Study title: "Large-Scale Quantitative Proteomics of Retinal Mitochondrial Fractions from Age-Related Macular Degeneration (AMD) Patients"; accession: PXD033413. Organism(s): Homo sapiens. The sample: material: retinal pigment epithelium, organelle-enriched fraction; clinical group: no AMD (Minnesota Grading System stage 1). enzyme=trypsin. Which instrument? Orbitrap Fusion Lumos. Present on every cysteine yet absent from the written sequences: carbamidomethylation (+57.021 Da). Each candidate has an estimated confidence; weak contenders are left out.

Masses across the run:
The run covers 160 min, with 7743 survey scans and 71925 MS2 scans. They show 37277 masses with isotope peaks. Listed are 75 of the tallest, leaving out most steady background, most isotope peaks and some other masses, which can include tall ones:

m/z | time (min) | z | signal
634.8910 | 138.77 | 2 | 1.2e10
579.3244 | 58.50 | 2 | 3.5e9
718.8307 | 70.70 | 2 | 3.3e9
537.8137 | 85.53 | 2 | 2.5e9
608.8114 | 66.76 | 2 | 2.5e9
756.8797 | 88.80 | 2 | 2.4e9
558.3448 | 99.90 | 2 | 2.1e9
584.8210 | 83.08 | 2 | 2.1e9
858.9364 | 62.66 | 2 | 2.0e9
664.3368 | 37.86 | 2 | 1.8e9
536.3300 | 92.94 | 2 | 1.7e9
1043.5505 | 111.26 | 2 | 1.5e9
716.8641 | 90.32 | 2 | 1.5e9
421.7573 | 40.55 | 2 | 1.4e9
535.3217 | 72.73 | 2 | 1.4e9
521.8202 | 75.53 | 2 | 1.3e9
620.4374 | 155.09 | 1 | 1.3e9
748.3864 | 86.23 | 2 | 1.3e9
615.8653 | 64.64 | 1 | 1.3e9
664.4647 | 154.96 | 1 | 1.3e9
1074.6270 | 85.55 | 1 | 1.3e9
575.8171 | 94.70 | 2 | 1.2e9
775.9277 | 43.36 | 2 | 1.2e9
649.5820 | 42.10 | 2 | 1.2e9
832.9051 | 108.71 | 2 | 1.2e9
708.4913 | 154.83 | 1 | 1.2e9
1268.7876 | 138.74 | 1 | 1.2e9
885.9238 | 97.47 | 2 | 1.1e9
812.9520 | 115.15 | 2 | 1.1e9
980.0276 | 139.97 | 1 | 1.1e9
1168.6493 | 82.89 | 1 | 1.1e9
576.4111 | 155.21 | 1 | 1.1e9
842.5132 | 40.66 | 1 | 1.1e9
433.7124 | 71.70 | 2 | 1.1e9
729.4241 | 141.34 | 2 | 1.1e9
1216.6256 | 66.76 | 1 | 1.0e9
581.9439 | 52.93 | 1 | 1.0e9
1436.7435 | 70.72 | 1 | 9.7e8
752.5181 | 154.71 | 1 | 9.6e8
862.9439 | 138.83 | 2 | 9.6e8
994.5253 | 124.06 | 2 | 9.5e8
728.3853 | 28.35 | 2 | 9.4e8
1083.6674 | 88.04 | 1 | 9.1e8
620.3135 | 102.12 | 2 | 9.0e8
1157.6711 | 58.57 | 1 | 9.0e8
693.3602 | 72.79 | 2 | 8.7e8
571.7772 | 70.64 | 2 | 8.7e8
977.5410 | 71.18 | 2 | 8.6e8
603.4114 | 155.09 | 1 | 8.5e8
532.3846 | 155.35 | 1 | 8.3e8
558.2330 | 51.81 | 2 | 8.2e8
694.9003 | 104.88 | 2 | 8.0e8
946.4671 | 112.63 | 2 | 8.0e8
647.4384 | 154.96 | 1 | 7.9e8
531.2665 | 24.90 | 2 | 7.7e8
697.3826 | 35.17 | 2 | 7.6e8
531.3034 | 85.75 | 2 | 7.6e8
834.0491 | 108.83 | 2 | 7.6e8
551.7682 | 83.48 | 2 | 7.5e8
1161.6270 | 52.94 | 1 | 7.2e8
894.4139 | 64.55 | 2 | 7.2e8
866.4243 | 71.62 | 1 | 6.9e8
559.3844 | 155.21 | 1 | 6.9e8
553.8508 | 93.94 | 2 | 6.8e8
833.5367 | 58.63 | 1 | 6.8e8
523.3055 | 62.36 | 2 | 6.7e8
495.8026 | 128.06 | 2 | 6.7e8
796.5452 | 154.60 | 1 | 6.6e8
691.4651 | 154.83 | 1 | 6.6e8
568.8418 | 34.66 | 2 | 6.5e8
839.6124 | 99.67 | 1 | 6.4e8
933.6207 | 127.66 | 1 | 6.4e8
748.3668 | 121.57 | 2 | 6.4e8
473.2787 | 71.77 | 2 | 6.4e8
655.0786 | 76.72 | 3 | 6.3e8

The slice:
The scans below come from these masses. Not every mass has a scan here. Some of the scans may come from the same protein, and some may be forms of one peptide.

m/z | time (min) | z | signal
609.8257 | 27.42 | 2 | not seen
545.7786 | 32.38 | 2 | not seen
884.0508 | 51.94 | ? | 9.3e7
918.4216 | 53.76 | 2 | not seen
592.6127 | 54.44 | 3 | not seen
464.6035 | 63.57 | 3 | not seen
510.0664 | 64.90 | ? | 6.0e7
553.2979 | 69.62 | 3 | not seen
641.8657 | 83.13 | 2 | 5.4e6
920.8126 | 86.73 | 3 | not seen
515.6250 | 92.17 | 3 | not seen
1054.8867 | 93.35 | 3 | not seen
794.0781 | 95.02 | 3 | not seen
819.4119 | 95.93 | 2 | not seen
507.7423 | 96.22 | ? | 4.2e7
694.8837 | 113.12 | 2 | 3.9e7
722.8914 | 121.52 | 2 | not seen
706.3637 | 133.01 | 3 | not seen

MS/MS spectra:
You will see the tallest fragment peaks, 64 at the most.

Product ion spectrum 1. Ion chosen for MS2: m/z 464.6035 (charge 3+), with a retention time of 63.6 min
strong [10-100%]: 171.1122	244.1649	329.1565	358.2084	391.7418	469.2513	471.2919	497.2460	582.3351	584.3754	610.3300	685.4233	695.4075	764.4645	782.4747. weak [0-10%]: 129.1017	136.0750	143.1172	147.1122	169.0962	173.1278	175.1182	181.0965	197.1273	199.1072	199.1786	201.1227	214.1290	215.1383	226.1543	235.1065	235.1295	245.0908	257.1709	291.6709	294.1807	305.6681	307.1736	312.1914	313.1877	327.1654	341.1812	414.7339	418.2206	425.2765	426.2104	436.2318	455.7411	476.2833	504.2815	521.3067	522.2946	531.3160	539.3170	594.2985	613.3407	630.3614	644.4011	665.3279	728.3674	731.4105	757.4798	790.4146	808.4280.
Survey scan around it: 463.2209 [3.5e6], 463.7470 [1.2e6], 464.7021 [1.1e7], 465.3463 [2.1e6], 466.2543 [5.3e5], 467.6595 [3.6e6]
Peaks accounted for: 129.1017 -> y1-H2O | 147.1122 -> y1 | 169.0962 -> int(PA) | 171.1122 -> int(PT-CO) | 181.0965 -> int(PT-H2O) | 197.1273 -> int(TL-H2O) | 199.1072 -> int(PT) | 214.1290 -> b2 | 215.1383 -> int(TL) | 226.1543 -> y2-H2O | 244.1649 -> y2 | 294.1807 -> int(LPT-H2O) | 305.6681 -> b6++ | 312.1914 -> int(LPT) | 329.1565 -> b3 | 341.1812 -> y3-NH3 | 358.2084 -> y3 | 391.7418 -> y7++ | 425.2765 -> int(LPTL) | 426.2104 -> b4 | 469.2513 -> a5 | 471.2919 -> y4 | 497.2460 -> b5 | 539.3170 -> int(PTLLN) | 582.3351 -> a6 | 584.3754 -> y5 | 610.3300 -> b6 | 685.4233 -> y6 | 764.4645 -> y7-H2O | 782.4747 -> y7 | 790.4146 -> b8-H2O | 808.4280 -> b8
Assignment: GRDPALPTLLNPK 0.99
Source protein: Mannosyl-oligosaccharide glucosidase (MOGS, Q13724)

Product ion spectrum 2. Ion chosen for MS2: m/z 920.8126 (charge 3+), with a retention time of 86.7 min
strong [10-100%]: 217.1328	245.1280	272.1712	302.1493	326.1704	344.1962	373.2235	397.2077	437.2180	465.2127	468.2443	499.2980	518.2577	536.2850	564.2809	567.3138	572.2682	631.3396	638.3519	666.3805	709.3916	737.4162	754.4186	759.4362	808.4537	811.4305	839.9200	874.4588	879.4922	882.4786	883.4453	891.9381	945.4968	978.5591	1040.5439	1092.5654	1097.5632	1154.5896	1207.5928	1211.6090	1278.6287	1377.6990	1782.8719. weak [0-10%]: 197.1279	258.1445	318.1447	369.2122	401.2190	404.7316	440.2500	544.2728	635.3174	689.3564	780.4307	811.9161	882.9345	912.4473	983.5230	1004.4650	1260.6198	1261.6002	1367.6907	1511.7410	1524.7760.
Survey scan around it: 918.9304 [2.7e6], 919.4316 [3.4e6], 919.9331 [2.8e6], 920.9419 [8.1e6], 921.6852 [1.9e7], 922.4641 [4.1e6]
Peaks accounted for: 197.1279 -> b2 | 272.1712 -> y2 | 326.1704 -> b3 | 369.2122 -> a4 | 397.2077 -> b4 | 440.2500 -> a5 | 468.2443 -> b5 | 499.2980 -> y5 | 567.3138 -> b6 | 666.3805 -> b7 | 737.4162 -> b8 | 754.4186 -> y8 | 808.4537 -> b9 | 879.4922 -> b10 | 882.4786 -> y10 | 882.9345 -> y22-H2O++ | 891.9381 -> y22++ | 978.5591 -> b11 | 983.5230 -> y11 | 1040.5439 -> y12 | 1097.5632 -> y13 | 1154.5896 -> y14 | 1211.6090 -> y15 | 1367.6907 -> y17 | 1511.7410 -> y19 | 1782.8719 -> y22
Assignment: PVEAAVVAAAVPSSGSGVGGGGTAGPGTGGLPR 0.99
Source protein: Mitochondrial import receptor subunit TOM70 (TOMM70, O94826)

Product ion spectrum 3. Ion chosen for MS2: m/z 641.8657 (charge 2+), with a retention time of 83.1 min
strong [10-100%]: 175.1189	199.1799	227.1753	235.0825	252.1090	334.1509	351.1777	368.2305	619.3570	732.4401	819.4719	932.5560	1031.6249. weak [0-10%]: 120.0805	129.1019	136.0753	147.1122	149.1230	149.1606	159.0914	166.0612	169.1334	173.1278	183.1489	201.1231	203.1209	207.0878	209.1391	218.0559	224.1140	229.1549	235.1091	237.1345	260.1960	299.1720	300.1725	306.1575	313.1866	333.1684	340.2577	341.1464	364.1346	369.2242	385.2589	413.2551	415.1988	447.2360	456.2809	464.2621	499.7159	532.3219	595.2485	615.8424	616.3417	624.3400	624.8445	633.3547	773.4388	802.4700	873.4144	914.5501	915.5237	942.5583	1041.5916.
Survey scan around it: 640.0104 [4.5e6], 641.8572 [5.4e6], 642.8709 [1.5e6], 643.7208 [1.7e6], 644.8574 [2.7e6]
Peaks accounted for: 120.0805 -> imm(F) | 173.1278 -> int(LS-CO) | 175.1189 -> y1 | 201.1231 -> int(LS) | 209.1391 -> int(HV-CO) | 224.1140 -> a2 | 235.0825 -> b2-NH3 | 235.1091 -> int(SF) | 237.1345 -> int(HV) | 252.1090 -> b2 | 333.1684 -> b3-H2O | 334.1509 -> b3-NH3 | 351.1777 -> b3 | 368.2305 -> y3-NH3 | 385.2589 -> y3 | 447.2360 -> b4-NH3 | 464.2621 -> b4 | 532.3219 -> y4 | 619.3570 -> y5 | 633.3547 -> p-NH3++ | 732.4401 -> y6 | 819.4719 -> y7 | 914.5501 -> y8-H2O | 915.5237 -> y8-NH3 | 932.5560 -> y8 | 1031.6249 -> y9
Assignment: NHVLSLSFPIR 0.99
Source protein: Glutamate dehydrogenase 1, mitochondrial (GLUD1, P00367) (or a close relative)

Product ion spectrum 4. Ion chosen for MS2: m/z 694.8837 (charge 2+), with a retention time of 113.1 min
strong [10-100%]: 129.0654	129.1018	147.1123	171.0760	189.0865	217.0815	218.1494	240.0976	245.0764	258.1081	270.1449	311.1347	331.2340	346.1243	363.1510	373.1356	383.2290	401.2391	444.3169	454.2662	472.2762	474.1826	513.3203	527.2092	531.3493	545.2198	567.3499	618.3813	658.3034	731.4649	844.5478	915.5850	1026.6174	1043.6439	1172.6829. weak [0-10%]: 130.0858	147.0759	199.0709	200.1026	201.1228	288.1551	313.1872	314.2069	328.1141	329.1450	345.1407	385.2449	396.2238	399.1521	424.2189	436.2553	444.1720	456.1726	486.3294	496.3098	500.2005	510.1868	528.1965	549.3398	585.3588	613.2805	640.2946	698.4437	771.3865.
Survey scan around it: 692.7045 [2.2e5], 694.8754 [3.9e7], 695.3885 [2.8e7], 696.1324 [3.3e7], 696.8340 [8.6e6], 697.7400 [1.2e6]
Peaks accounted for: 129.1018 -> y1-H2O | 130.0858 -> y1-NH3 | 147.1123 -> y1 | 189.0865 -> a2 | 199.0709 -> b2-H2O | 200.1026 -> int(QA) | 201.1228 -> y2-NH3 | 217.0815 -> b2 | 218.1494 -> y2 | 240.0976 -> int(EQ-H2O) | 245.0764 -> int(DE) | 258.1081 -> int(EQ) | 270.1449 -> int(LSS-H2O) | 288.1551 -> int(LSS) | 311.1347 -> int(EQA-H2O) | 313.1872 -> int(QAL) | 314.2069 -> y3-NH3 | 328.1141 -> b3-H2O | 329.1450 -> int(EQA) | 331.2340 -> y3 | 346.1243 -> b3 | 373.1356 -> int(DEQ) | 385.2449 -> int(ALLS) | 401.2391 -> int(LLSS) | 444.1720 -> int(DEQA) | 444.3169 -> y4 | 456.1726 -> b4-H2O | 474.1826 -> b4 | 513.3203 -> y10-H2O++ | 527.2092 -> b5-H2O | 528.1965 -> b5-NH3 | 531.3493 -> y5 | 545.2198 -> b5 | 618.3813 -> y6 | 640.2946 -> b6-H2O | 658.3034 -> b6 | 731.4649 -> y7 | 771.3865 -> b7 | 844.5478 -> y8 | 915.5850 -> y9 | 1026.6174 -> y10-NH3 | 1043.6439 -> y10 | 1172.6829 -> y11
Assignment: TDEQALLSSILAK 0.99
Source protein: Ragulator complex protein LAMTOR1 (LAMTOR1, Q6IAA8)

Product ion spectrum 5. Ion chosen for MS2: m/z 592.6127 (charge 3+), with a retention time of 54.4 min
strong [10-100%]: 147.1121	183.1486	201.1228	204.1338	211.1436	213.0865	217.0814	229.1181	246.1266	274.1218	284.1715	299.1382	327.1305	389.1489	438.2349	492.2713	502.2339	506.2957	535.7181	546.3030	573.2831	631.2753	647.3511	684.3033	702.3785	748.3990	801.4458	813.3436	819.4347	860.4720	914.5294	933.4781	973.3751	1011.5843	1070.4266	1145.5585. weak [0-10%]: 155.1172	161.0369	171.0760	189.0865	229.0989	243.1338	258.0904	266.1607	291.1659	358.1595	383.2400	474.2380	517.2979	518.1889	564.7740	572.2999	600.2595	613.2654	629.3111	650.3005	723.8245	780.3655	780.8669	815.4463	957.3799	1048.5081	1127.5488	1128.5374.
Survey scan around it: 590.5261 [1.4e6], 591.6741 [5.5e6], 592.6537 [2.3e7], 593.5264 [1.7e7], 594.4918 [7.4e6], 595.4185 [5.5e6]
Peaks accounted for: 147.1121 -> y1 | 201.1228 -> int(ID-CO) | 213.0865 -> int(PD) | 229.1181 -> int(ID) | 243.1338 -> int(LE) | 246.1266 -> a2 | 266.1607 -> y2-H2O | 274.1218 -> b2 | 284.1715 -> y2 | 327.1305 -> int(PDN) | 358.1595 -> int(DLE) | 383.2400 -> y3 | 389.1489 -> b3 | 474.2380 -> a4 | 502.2339 -> b4 | 546.3030 -> y4 | 564.7740 -> y10-NH3++ | 573.2831 -> y10++ | 600.2595 -> int(PDNATT) | 613.2654 -> b5-H2O | 631.2753 -> b5 | 647.3511 -> y5 | 748.3990 -> y6 | 819.4347 -> y7 | 933.4781 -> y8 | 1048.5081 -> y9 | 1127.5488 -> y10-H2O | 1128.5374 -> y10-NH3 | 1145.5585 -> y10
Assignment: CIDLEPDNATTYVHK 0.99
Source protein: Mitochondrial import receptor subunit TOM70 (TOMM70, O94826)

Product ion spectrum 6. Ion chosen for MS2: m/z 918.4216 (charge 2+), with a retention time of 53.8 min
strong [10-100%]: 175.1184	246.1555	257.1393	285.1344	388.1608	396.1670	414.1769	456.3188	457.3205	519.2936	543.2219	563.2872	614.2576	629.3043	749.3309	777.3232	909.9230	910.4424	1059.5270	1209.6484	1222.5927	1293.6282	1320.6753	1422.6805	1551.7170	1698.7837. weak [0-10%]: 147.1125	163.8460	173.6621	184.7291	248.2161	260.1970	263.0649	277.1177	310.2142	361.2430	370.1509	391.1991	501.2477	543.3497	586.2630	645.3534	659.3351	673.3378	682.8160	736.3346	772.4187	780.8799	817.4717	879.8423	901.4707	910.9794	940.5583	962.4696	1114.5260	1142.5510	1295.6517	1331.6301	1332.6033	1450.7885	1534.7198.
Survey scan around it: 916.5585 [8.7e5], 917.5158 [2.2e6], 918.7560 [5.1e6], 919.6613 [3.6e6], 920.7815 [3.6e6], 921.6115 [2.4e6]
Peaks accounted for: 175.1184 -> y1 | 246.1555 -> y2 | 257.1393 -> a2 | 277.1177 -> int(FE) | 285.1344 -> b2 | 396.1670 -> b3-H2O | 414.1769 -> b3 | 543.2219 -> b4 | 586.2630 -> a5 | 614.2576 -> b5 | 749.3309 -> a6 | 777.3232 -> b6 | 909.9230 -> p-NH3++ | 962.4696 -> y8 | 1059.5270 -> y9 | 1222.5927 -> y10 | 1293.6282 -> y11 | 1422.6805 -> y12 | 1551.7170 -> y13 | 1698.7837 -> y14
Assignment: HFEEAYPNCTVLEAR 0.99
Source protein: Mechanosensitive cation channel TMEM63B (TMEM63B, Q5T3F8)

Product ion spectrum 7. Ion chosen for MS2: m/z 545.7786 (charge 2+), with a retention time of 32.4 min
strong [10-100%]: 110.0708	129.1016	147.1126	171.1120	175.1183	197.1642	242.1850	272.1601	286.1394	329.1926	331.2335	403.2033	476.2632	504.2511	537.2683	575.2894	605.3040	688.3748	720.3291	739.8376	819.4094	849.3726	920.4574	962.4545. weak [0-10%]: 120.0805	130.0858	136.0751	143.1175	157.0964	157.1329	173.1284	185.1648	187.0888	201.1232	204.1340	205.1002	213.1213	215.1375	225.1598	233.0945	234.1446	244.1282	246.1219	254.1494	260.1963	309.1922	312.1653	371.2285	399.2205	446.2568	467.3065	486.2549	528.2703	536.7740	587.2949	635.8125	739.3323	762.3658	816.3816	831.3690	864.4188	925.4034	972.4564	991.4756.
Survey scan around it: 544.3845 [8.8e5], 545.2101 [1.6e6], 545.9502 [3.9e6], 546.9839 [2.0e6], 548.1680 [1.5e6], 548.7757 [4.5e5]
Peaks accounted for: 120.0805 -> imm(F) | 175.1183 -> y1 | 225.1598 -> b2-NH3 | 242.1850 -> b2 | 312.1653 -> y3-NH3 | 329.1926 -> y3 | 371.2285 -> b3 | 476.2632 -> y4 | 486.2549 -> b4 | 536.7740 -> p-H2O++ | 537.2683 -> p-NH3++ | 587.2949 -> y5-H2O | 605.3040 -> y5 | 720.3291 -> y6 | 762.3658 -> b6 | 831.3690 -> y7-H2O | 849.3726 -> y7 | 962.4545 -> y8
Assignment: KLEDEFPGR 0.99
Source protein: Selenoprotein W (SELENOW, P63302)

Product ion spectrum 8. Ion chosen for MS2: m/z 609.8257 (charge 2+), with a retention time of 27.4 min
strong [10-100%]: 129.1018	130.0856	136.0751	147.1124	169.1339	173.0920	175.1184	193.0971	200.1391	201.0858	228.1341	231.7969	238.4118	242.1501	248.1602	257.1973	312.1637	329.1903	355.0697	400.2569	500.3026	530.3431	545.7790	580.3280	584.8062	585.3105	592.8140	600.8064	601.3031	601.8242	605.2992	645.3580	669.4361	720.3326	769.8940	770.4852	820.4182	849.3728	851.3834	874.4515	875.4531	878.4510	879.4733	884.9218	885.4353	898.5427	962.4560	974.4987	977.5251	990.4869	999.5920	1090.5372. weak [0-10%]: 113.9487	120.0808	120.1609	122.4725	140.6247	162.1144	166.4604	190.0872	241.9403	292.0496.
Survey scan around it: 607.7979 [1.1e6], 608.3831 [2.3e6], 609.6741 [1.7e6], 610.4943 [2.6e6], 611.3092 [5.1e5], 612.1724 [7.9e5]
Against scan 7, this peptide measures about 128.09 Da heavier. Shared peaks include scan 7's y1, y3, y5, y6, y7 and y8.
Peaks accounted for: 120.0808 -> imm(F) | 175.1184 -> y1 | 257.1973 -> b2 | 312.1637 -> y3-NH3 | 329.1903 -> y3 | 545.7790 -> y9++ | 605.2992 -> y5 | 720.3326 -> y6 | 849.3728 -> y7 | 962.4560 -> y8 | 1090.5372 -> y9
Assignment: KKLEDEFPGR 0.99
Source protein: Selenoprotein W (SELENOW, P63302)

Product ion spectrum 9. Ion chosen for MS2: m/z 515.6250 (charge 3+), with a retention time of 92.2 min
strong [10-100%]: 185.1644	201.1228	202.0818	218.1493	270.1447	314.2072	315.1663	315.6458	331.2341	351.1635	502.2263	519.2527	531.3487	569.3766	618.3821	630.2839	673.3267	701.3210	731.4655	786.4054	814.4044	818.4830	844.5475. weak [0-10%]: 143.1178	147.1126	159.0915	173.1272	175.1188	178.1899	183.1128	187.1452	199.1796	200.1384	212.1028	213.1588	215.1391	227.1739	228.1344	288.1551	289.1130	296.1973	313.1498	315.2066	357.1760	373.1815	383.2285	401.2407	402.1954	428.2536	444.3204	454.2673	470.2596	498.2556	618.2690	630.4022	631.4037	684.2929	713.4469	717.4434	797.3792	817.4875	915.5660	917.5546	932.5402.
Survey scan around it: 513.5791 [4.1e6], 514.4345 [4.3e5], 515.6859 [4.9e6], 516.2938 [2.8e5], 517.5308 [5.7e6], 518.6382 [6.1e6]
Against scan 4, the neutral mass is about 156.10 Da heavier. Shared peaks include that scan's y1, y2, y3, y4, y5, y6, y7 and y8. Moved by the same mass: that scan's b2 to 373.1815 (b3 here), b3 to 502.2263 (b4 here), b4 to 630.2839 (b5 here), b5 to 701.3210 (b6 here), b6 to 814.4044 (b7 here).
Peaks accounted for: 147.1126 -> y1 | 199.1796 -> int(LL-CO) | 200.1384 -> y2-H2O | 201.1228 -> y2-NH3 | 218.1493 -> y2 | 227.1739 -> int(LL) | 270.1447 -> int(LSS-H2O) | 288.1551 -> int(LSS) | 314.2072 -> y3-NH3 | 315.6458 -> b5++ | 331.2341 -> y3 | 351.1635 -> b6++ | 373.1815 -> b3 | 401.2407 -> int(LLSS) | 444.3204 -> y4 | 502.2263 -> b4 | 531.3487 -> y5 | 618.3821 -> y6 | 630.2839 -> b5 | 673.3267 -> a6 | 684.2929 -> b6-NH3 | 701.3210 -> b6 | 731.4655 -> y7 | 786.4054 -> a7 | 797.3792 -> b7-NH3 | 814.4044 -> b7 | 844.5475 -> y8
Assignment: RTDEQALLSSILAK 0.99
Source protein: Ragulator complex protein LAMTOR1 (LAMTOR1, Q6IAA8)

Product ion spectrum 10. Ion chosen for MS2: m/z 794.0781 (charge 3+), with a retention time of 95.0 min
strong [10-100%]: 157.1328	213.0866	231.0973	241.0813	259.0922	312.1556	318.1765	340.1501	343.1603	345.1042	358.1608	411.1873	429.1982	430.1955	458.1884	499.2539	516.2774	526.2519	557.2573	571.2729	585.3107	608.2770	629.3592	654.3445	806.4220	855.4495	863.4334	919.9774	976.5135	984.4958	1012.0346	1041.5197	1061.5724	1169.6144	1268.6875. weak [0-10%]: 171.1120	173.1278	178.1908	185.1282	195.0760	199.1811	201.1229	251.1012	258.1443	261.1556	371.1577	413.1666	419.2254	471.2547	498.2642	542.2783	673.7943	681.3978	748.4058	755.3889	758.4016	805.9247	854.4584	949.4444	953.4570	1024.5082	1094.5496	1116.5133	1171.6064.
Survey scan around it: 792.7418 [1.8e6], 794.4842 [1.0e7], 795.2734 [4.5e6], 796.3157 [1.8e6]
Peaks accounted for: 157.1328 -> int(AI-CO) | 171.1120 -> int(VA) | 185.1282 -> int(AI) | 231.0973 -> a2 | 241.0813 -> b2-H2O | 259.0922 -> b2 | 261.1556 -> y2 | 318.1765 -> y3 | 340.1501 -> b3-H2O | 343.1603 -> int(DNL) | 345.1042 -> int(DDN) | 358.1608 -> b3 | 411.1873 -> b4-H2O | 413.1666 -> int(GPEE) | 419.2254 -> y4 | 429.1982 -> b4 | 458.1884 -> int(LDDN) | 498.2642 -> y5-H2O | 499.2539 -> y5-NH3 | 516.2774 -> y5 | 542.2783 -> b5 | 585.3107 -> y11++ | 629.3592 -> y6 | 748.4058 -> y14++ | 758.4016 -> y7 | 805.9247 -> y15++ | 806.4220 -> y15++ M+1 | 863.4334 -> y16++ | 919.9774 -> y17++ | 976.5135 -> y18++ | 984.4958 -> y9 | 1012.0346 -> y19++ | 1041.5197 -> y10 | 1061.5724 -> y20++ | 1169.6144 -> y11 | 1268.6875 -> y12
Assignment: EEVAILDDNLVKGPEELPTGNK 0.99
Source protein: Sodium/iodide cotransporter (SLC5A5, Q92911)

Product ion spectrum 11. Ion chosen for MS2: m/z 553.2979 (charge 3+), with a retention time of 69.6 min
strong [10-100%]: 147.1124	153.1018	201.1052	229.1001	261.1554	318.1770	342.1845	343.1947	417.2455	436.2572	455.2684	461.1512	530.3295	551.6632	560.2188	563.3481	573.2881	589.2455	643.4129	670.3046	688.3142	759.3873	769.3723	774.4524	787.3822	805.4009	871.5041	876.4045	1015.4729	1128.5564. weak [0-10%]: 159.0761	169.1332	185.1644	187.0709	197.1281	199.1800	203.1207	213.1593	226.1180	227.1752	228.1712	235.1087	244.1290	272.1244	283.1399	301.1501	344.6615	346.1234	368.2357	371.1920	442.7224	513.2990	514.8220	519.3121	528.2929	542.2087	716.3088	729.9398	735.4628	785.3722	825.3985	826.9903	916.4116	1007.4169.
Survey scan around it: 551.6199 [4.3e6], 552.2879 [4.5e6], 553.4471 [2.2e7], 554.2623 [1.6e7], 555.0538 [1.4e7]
Peaks accounted for: 147.1124 -> y1 | 169.1332 -> int(VP-CO) | 185.1644 -> int(LV-CO) | 197.1281 -> int(VP) | 199.1800 -> int(IL-CO) | 201.1052 -> int(PM-CO) | 213.1593 -> int(LV) | 227.1752 -> int(IL) | 228.1712 -> b2 | 229.1001 -> int(PM) | 244.1290 -> y2-NH3 | 261.1554 -> y2 | 301.1501 -> y3-NH3 | 318.1770 -> y3 | 342.1845 -> int(PMI) | 343.1947 -> b3 | 344.6615 -> b6++ | 346.1234 -> int(DTE) | 417.2455 -> y4 | 436.2572 -> y8++ | 442.7224 -> b8++ | 455.2684 -> int(PMIL) | 461.1512 -> int(DTED) | 513.2990 -> y5-NH3 | 530.3295 -> y5 | 573.2881 -> b5 | 643.4129 -> y6 | 670.3046 -> b6-H2O | 688.3142 -> b6 | 759.3873 -> a7 | 769.3723 -> b7-H2O | 774.4524 -> y7 | 787.3822 -> b7 | 871.5041 -> y8 | 1015.4729 -> b9 | 1128.5564 -> b10
Assignment: VKDTEDVPMILVGNK 0.99
Source protein: Ras-related protein Rap-1A (RAP1A, P62834)

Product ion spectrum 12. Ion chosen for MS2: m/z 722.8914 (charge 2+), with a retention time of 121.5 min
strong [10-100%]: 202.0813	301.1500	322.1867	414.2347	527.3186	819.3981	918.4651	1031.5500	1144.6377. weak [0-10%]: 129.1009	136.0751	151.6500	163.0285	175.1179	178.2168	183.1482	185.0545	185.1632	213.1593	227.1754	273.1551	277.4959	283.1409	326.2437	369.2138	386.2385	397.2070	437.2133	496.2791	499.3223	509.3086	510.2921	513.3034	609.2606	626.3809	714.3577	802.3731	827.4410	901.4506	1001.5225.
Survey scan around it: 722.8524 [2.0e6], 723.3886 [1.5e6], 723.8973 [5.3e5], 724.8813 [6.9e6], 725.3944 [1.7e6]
Peaks accounted for: 175.1179 -> y1 | 185.0545 -> b2-NH3 | 185.1632 -> int(VL-CO) | 202.0813 -> b2 | 213.1593 -> int(VL) | 227.1754 -> int(LL) | 273.1551 -> a3 | 283.1409 -> b3-H2O | 301.1500 -> b3 | 322.1867 -> y2 | 326.2437 -> int(VLL) | 386.2385 -> a4 | 397.2070 -> b4-NH3 | 414.2347 -> b4 | 437.2133 -> y3 | 499.3223 -> a5 | 509.3086 -> b5-H2O | 510.2921 -> b5-NH3 | 527.3186 -> b5 | 609.2606 -> y5 | 626.3809 -> b6 | 802.3731 -> y7-NH3 | 819.3981 -> y7 | 918.4651 -> y8 | 1031.5500 -> y9 | 1144.6377 -> y10
Assignment: SNVLLVPLGDDFR 0.99
Source protein: Alpha-mannosidase 2x (MAN2A2, P49641)

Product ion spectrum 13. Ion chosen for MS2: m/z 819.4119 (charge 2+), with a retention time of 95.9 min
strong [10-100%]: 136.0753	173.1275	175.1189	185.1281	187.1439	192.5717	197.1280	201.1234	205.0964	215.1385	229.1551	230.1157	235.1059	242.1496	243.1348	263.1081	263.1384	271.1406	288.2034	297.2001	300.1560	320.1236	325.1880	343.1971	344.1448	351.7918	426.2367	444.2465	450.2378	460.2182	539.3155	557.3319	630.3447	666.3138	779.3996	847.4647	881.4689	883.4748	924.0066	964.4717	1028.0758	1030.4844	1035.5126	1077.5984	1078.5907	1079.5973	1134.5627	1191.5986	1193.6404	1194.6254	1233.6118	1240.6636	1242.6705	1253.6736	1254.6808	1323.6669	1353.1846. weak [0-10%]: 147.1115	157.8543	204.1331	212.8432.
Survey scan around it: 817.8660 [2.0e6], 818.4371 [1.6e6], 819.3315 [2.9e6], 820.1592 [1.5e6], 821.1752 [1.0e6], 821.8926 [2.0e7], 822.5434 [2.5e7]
Peaks accounted for: 147.1115 -> y1 | 185.1281 -> b2 | 201.1234 -> y2-NH3 | 300.1560 -> b3 | 320.1236 -> int(DFG) | 325.1880 -> int(QLT-H2O) | 343.1971 -> int(QLT) | 450.2378 -> y4 | 666.3138 -> y6 | 779.3996 -> y7 | 964.4717 -> y9 | 1035.5126 -> y10 | 1134.5627 -> y11 | 1191.5986 -> y12
Assignment: LADFGVAGQLTDTMAK 0.99
Source protein: Serine/threonine-protein kinase 3 (STK3, Q13188) (or a close relative)

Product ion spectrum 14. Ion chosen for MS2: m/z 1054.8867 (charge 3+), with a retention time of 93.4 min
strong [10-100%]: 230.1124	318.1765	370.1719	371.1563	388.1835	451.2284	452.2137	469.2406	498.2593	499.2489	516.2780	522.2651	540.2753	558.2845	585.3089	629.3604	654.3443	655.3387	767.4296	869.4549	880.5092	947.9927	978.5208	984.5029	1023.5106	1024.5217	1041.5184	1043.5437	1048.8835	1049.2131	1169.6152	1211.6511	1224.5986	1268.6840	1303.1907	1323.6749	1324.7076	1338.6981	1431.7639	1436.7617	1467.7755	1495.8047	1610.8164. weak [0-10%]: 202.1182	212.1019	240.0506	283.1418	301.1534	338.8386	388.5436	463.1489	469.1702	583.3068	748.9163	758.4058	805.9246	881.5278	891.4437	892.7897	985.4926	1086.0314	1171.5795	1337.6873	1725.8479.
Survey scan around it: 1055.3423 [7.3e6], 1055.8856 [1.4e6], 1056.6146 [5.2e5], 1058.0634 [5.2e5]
Compared with scan 10, the neutral mass is about 782.43 Da heavier. Shared peaks include scan 10's y5, y6, y7, y9, y11, y11++, y12 and y15++. Shifted by that mass: that scan's b2 to 1041.5184 (b10 here), b5 to 1324.7076 (b13 here).
Peaks accounted for: 202.1182 -> a2 | 212.1019 -> b2-H2O | 230.1124 -> b2 | 283.1418 -> b3-H2O | 301.1534 -> b3 | 318.1765 -> y3 | 370.1719 -> b4-H2O | 371.1563 -> b4-NH3 | 388.1835 -> b4 | 469.2406 -> b5-H2O | 498.2593 -> y5-H2O | 499.2489 -> y5-NH3 | 516.2780 -> y5 | 540.2753 -> b6-H2O | 558.2845 -> b6 | 583.3068 -> int(PKEEV) | 585.3089 -> y11++ | 629.3604 -> y6 | 654.3443 -> b13-NH3++ | 655.3387 -> b7 | 758.4058 -> y7 | 805.9246 -> y15++ | 891.4437 -> b17++ | 947.9927 -> b18++ | 978.5208 -> y28+++ | 984.5029 -> y9 | 1023.5106 -> b10-H2O | 1041.5184 -> b10 | 1048.8835 -> p-H2O+++ | 1049.2131 -> p-NH3+++ | 1169.6152 -> y11 | 1268.6840 -> y12 | 1303.1907 -> y24++ | 1324.7076 -> b13 | 1338.6981 -> y25++ | 1431.7639 -> y27++ | 1495.8047 -> y14 | 1610.8164 -> y15 | 1725.8479 -> y16
Assignment: QTASVAPKEEVAILDDNLVKGPEELPTGNK 0.99
Source protein: Sodium/iodide cotransporter (SLC5A5, Q92911)

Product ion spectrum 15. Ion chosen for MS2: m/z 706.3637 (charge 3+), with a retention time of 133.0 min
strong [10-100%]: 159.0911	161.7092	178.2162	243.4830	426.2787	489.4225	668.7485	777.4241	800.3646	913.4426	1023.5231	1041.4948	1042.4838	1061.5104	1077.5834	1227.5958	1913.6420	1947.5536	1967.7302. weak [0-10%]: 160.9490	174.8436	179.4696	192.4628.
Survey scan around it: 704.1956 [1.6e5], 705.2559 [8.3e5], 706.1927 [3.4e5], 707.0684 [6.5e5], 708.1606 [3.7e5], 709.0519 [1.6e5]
Peaks accounted for: 159.0911 -> imm(W) | 777.4241 -> y7 | 800.3646 -> b7 | 913.4426 -> b8 | 1041.4948 -> b9 | 1227.5958 -> b10
Assignment: HSDYPLSLQWLPGTAYLR 0.90
Source protein: GDP-fucose protein O-fucosyltransferase 4 (FUT11, Q495W5)

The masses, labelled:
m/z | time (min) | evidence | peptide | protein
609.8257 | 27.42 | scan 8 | KKLEDEFPGR | SELENOW
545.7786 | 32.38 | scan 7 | KLEDEFPGR | SELENOW
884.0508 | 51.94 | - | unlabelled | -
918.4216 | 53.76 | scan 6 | HFEEAYPNCTVLEAR | TMEM63B
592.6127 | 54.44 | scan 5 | CIDLEPDNATTYVHK | TOMM70
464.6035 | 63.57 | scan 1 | GRDPALPTLLNPK | MOGS
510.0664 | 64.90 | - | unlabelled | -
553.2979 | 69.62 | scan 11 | VKDTEDVPMILVGNK | RAP1A
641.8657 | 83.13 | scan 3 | NHVLSLSFPIR | GLUD1 (or a close relative)
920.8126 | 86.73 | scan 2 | PVEAAVVAAAVPSSGSGVGGGGTAGPGTGGLPR | TOMM70
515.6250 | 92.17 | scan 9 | RTDEQALLSSILAK | LAMTOR1
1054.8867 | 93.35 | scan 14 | QTASVAPKEEVAILDDNLVKGPEELPTGNK | SLC5A5
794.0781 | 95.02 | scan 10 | EEVAILDDNLVKGPEELPTGNK | SLC5A5
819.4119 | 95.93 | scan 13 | LADFGVAGQLTDTMAK | STK3 (or a close relative)
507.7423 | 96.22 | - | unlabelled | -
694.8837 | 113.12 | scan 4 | TDEQALLSSILAK | LAMTOR1
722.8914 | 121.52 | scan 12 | SNVLLVPLGDDFR | MAN2A2
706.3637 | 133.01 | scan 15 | HSDYPLSLQWLPGTAYLR | FUT11

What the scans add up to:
- Scans 2 and 5: 2 peptides of Mitochondrial import receptor subunit TOM70 (TOMM70, O94826). These scans cover residues 6-38 and 502-516 of its 608 residues.
- Scans 4 and 9: 2 peptides of Ragulator complex protein LAMTOR1 (LAMTOR1, Q6IAA8). These scans cover residues 47-60 of its 161 residues.
- Scans 7 and 8: 2 peptides of Selenoprotein W (SELENOW, P63302). These scans cover residues 24-33 of its 87 residues.
- Scans 10 and 14: 2 peptides of Sodium/iodide cotransporter (SLC5A5, Q92911). These scans cover residues 570-599 of its 643 residues.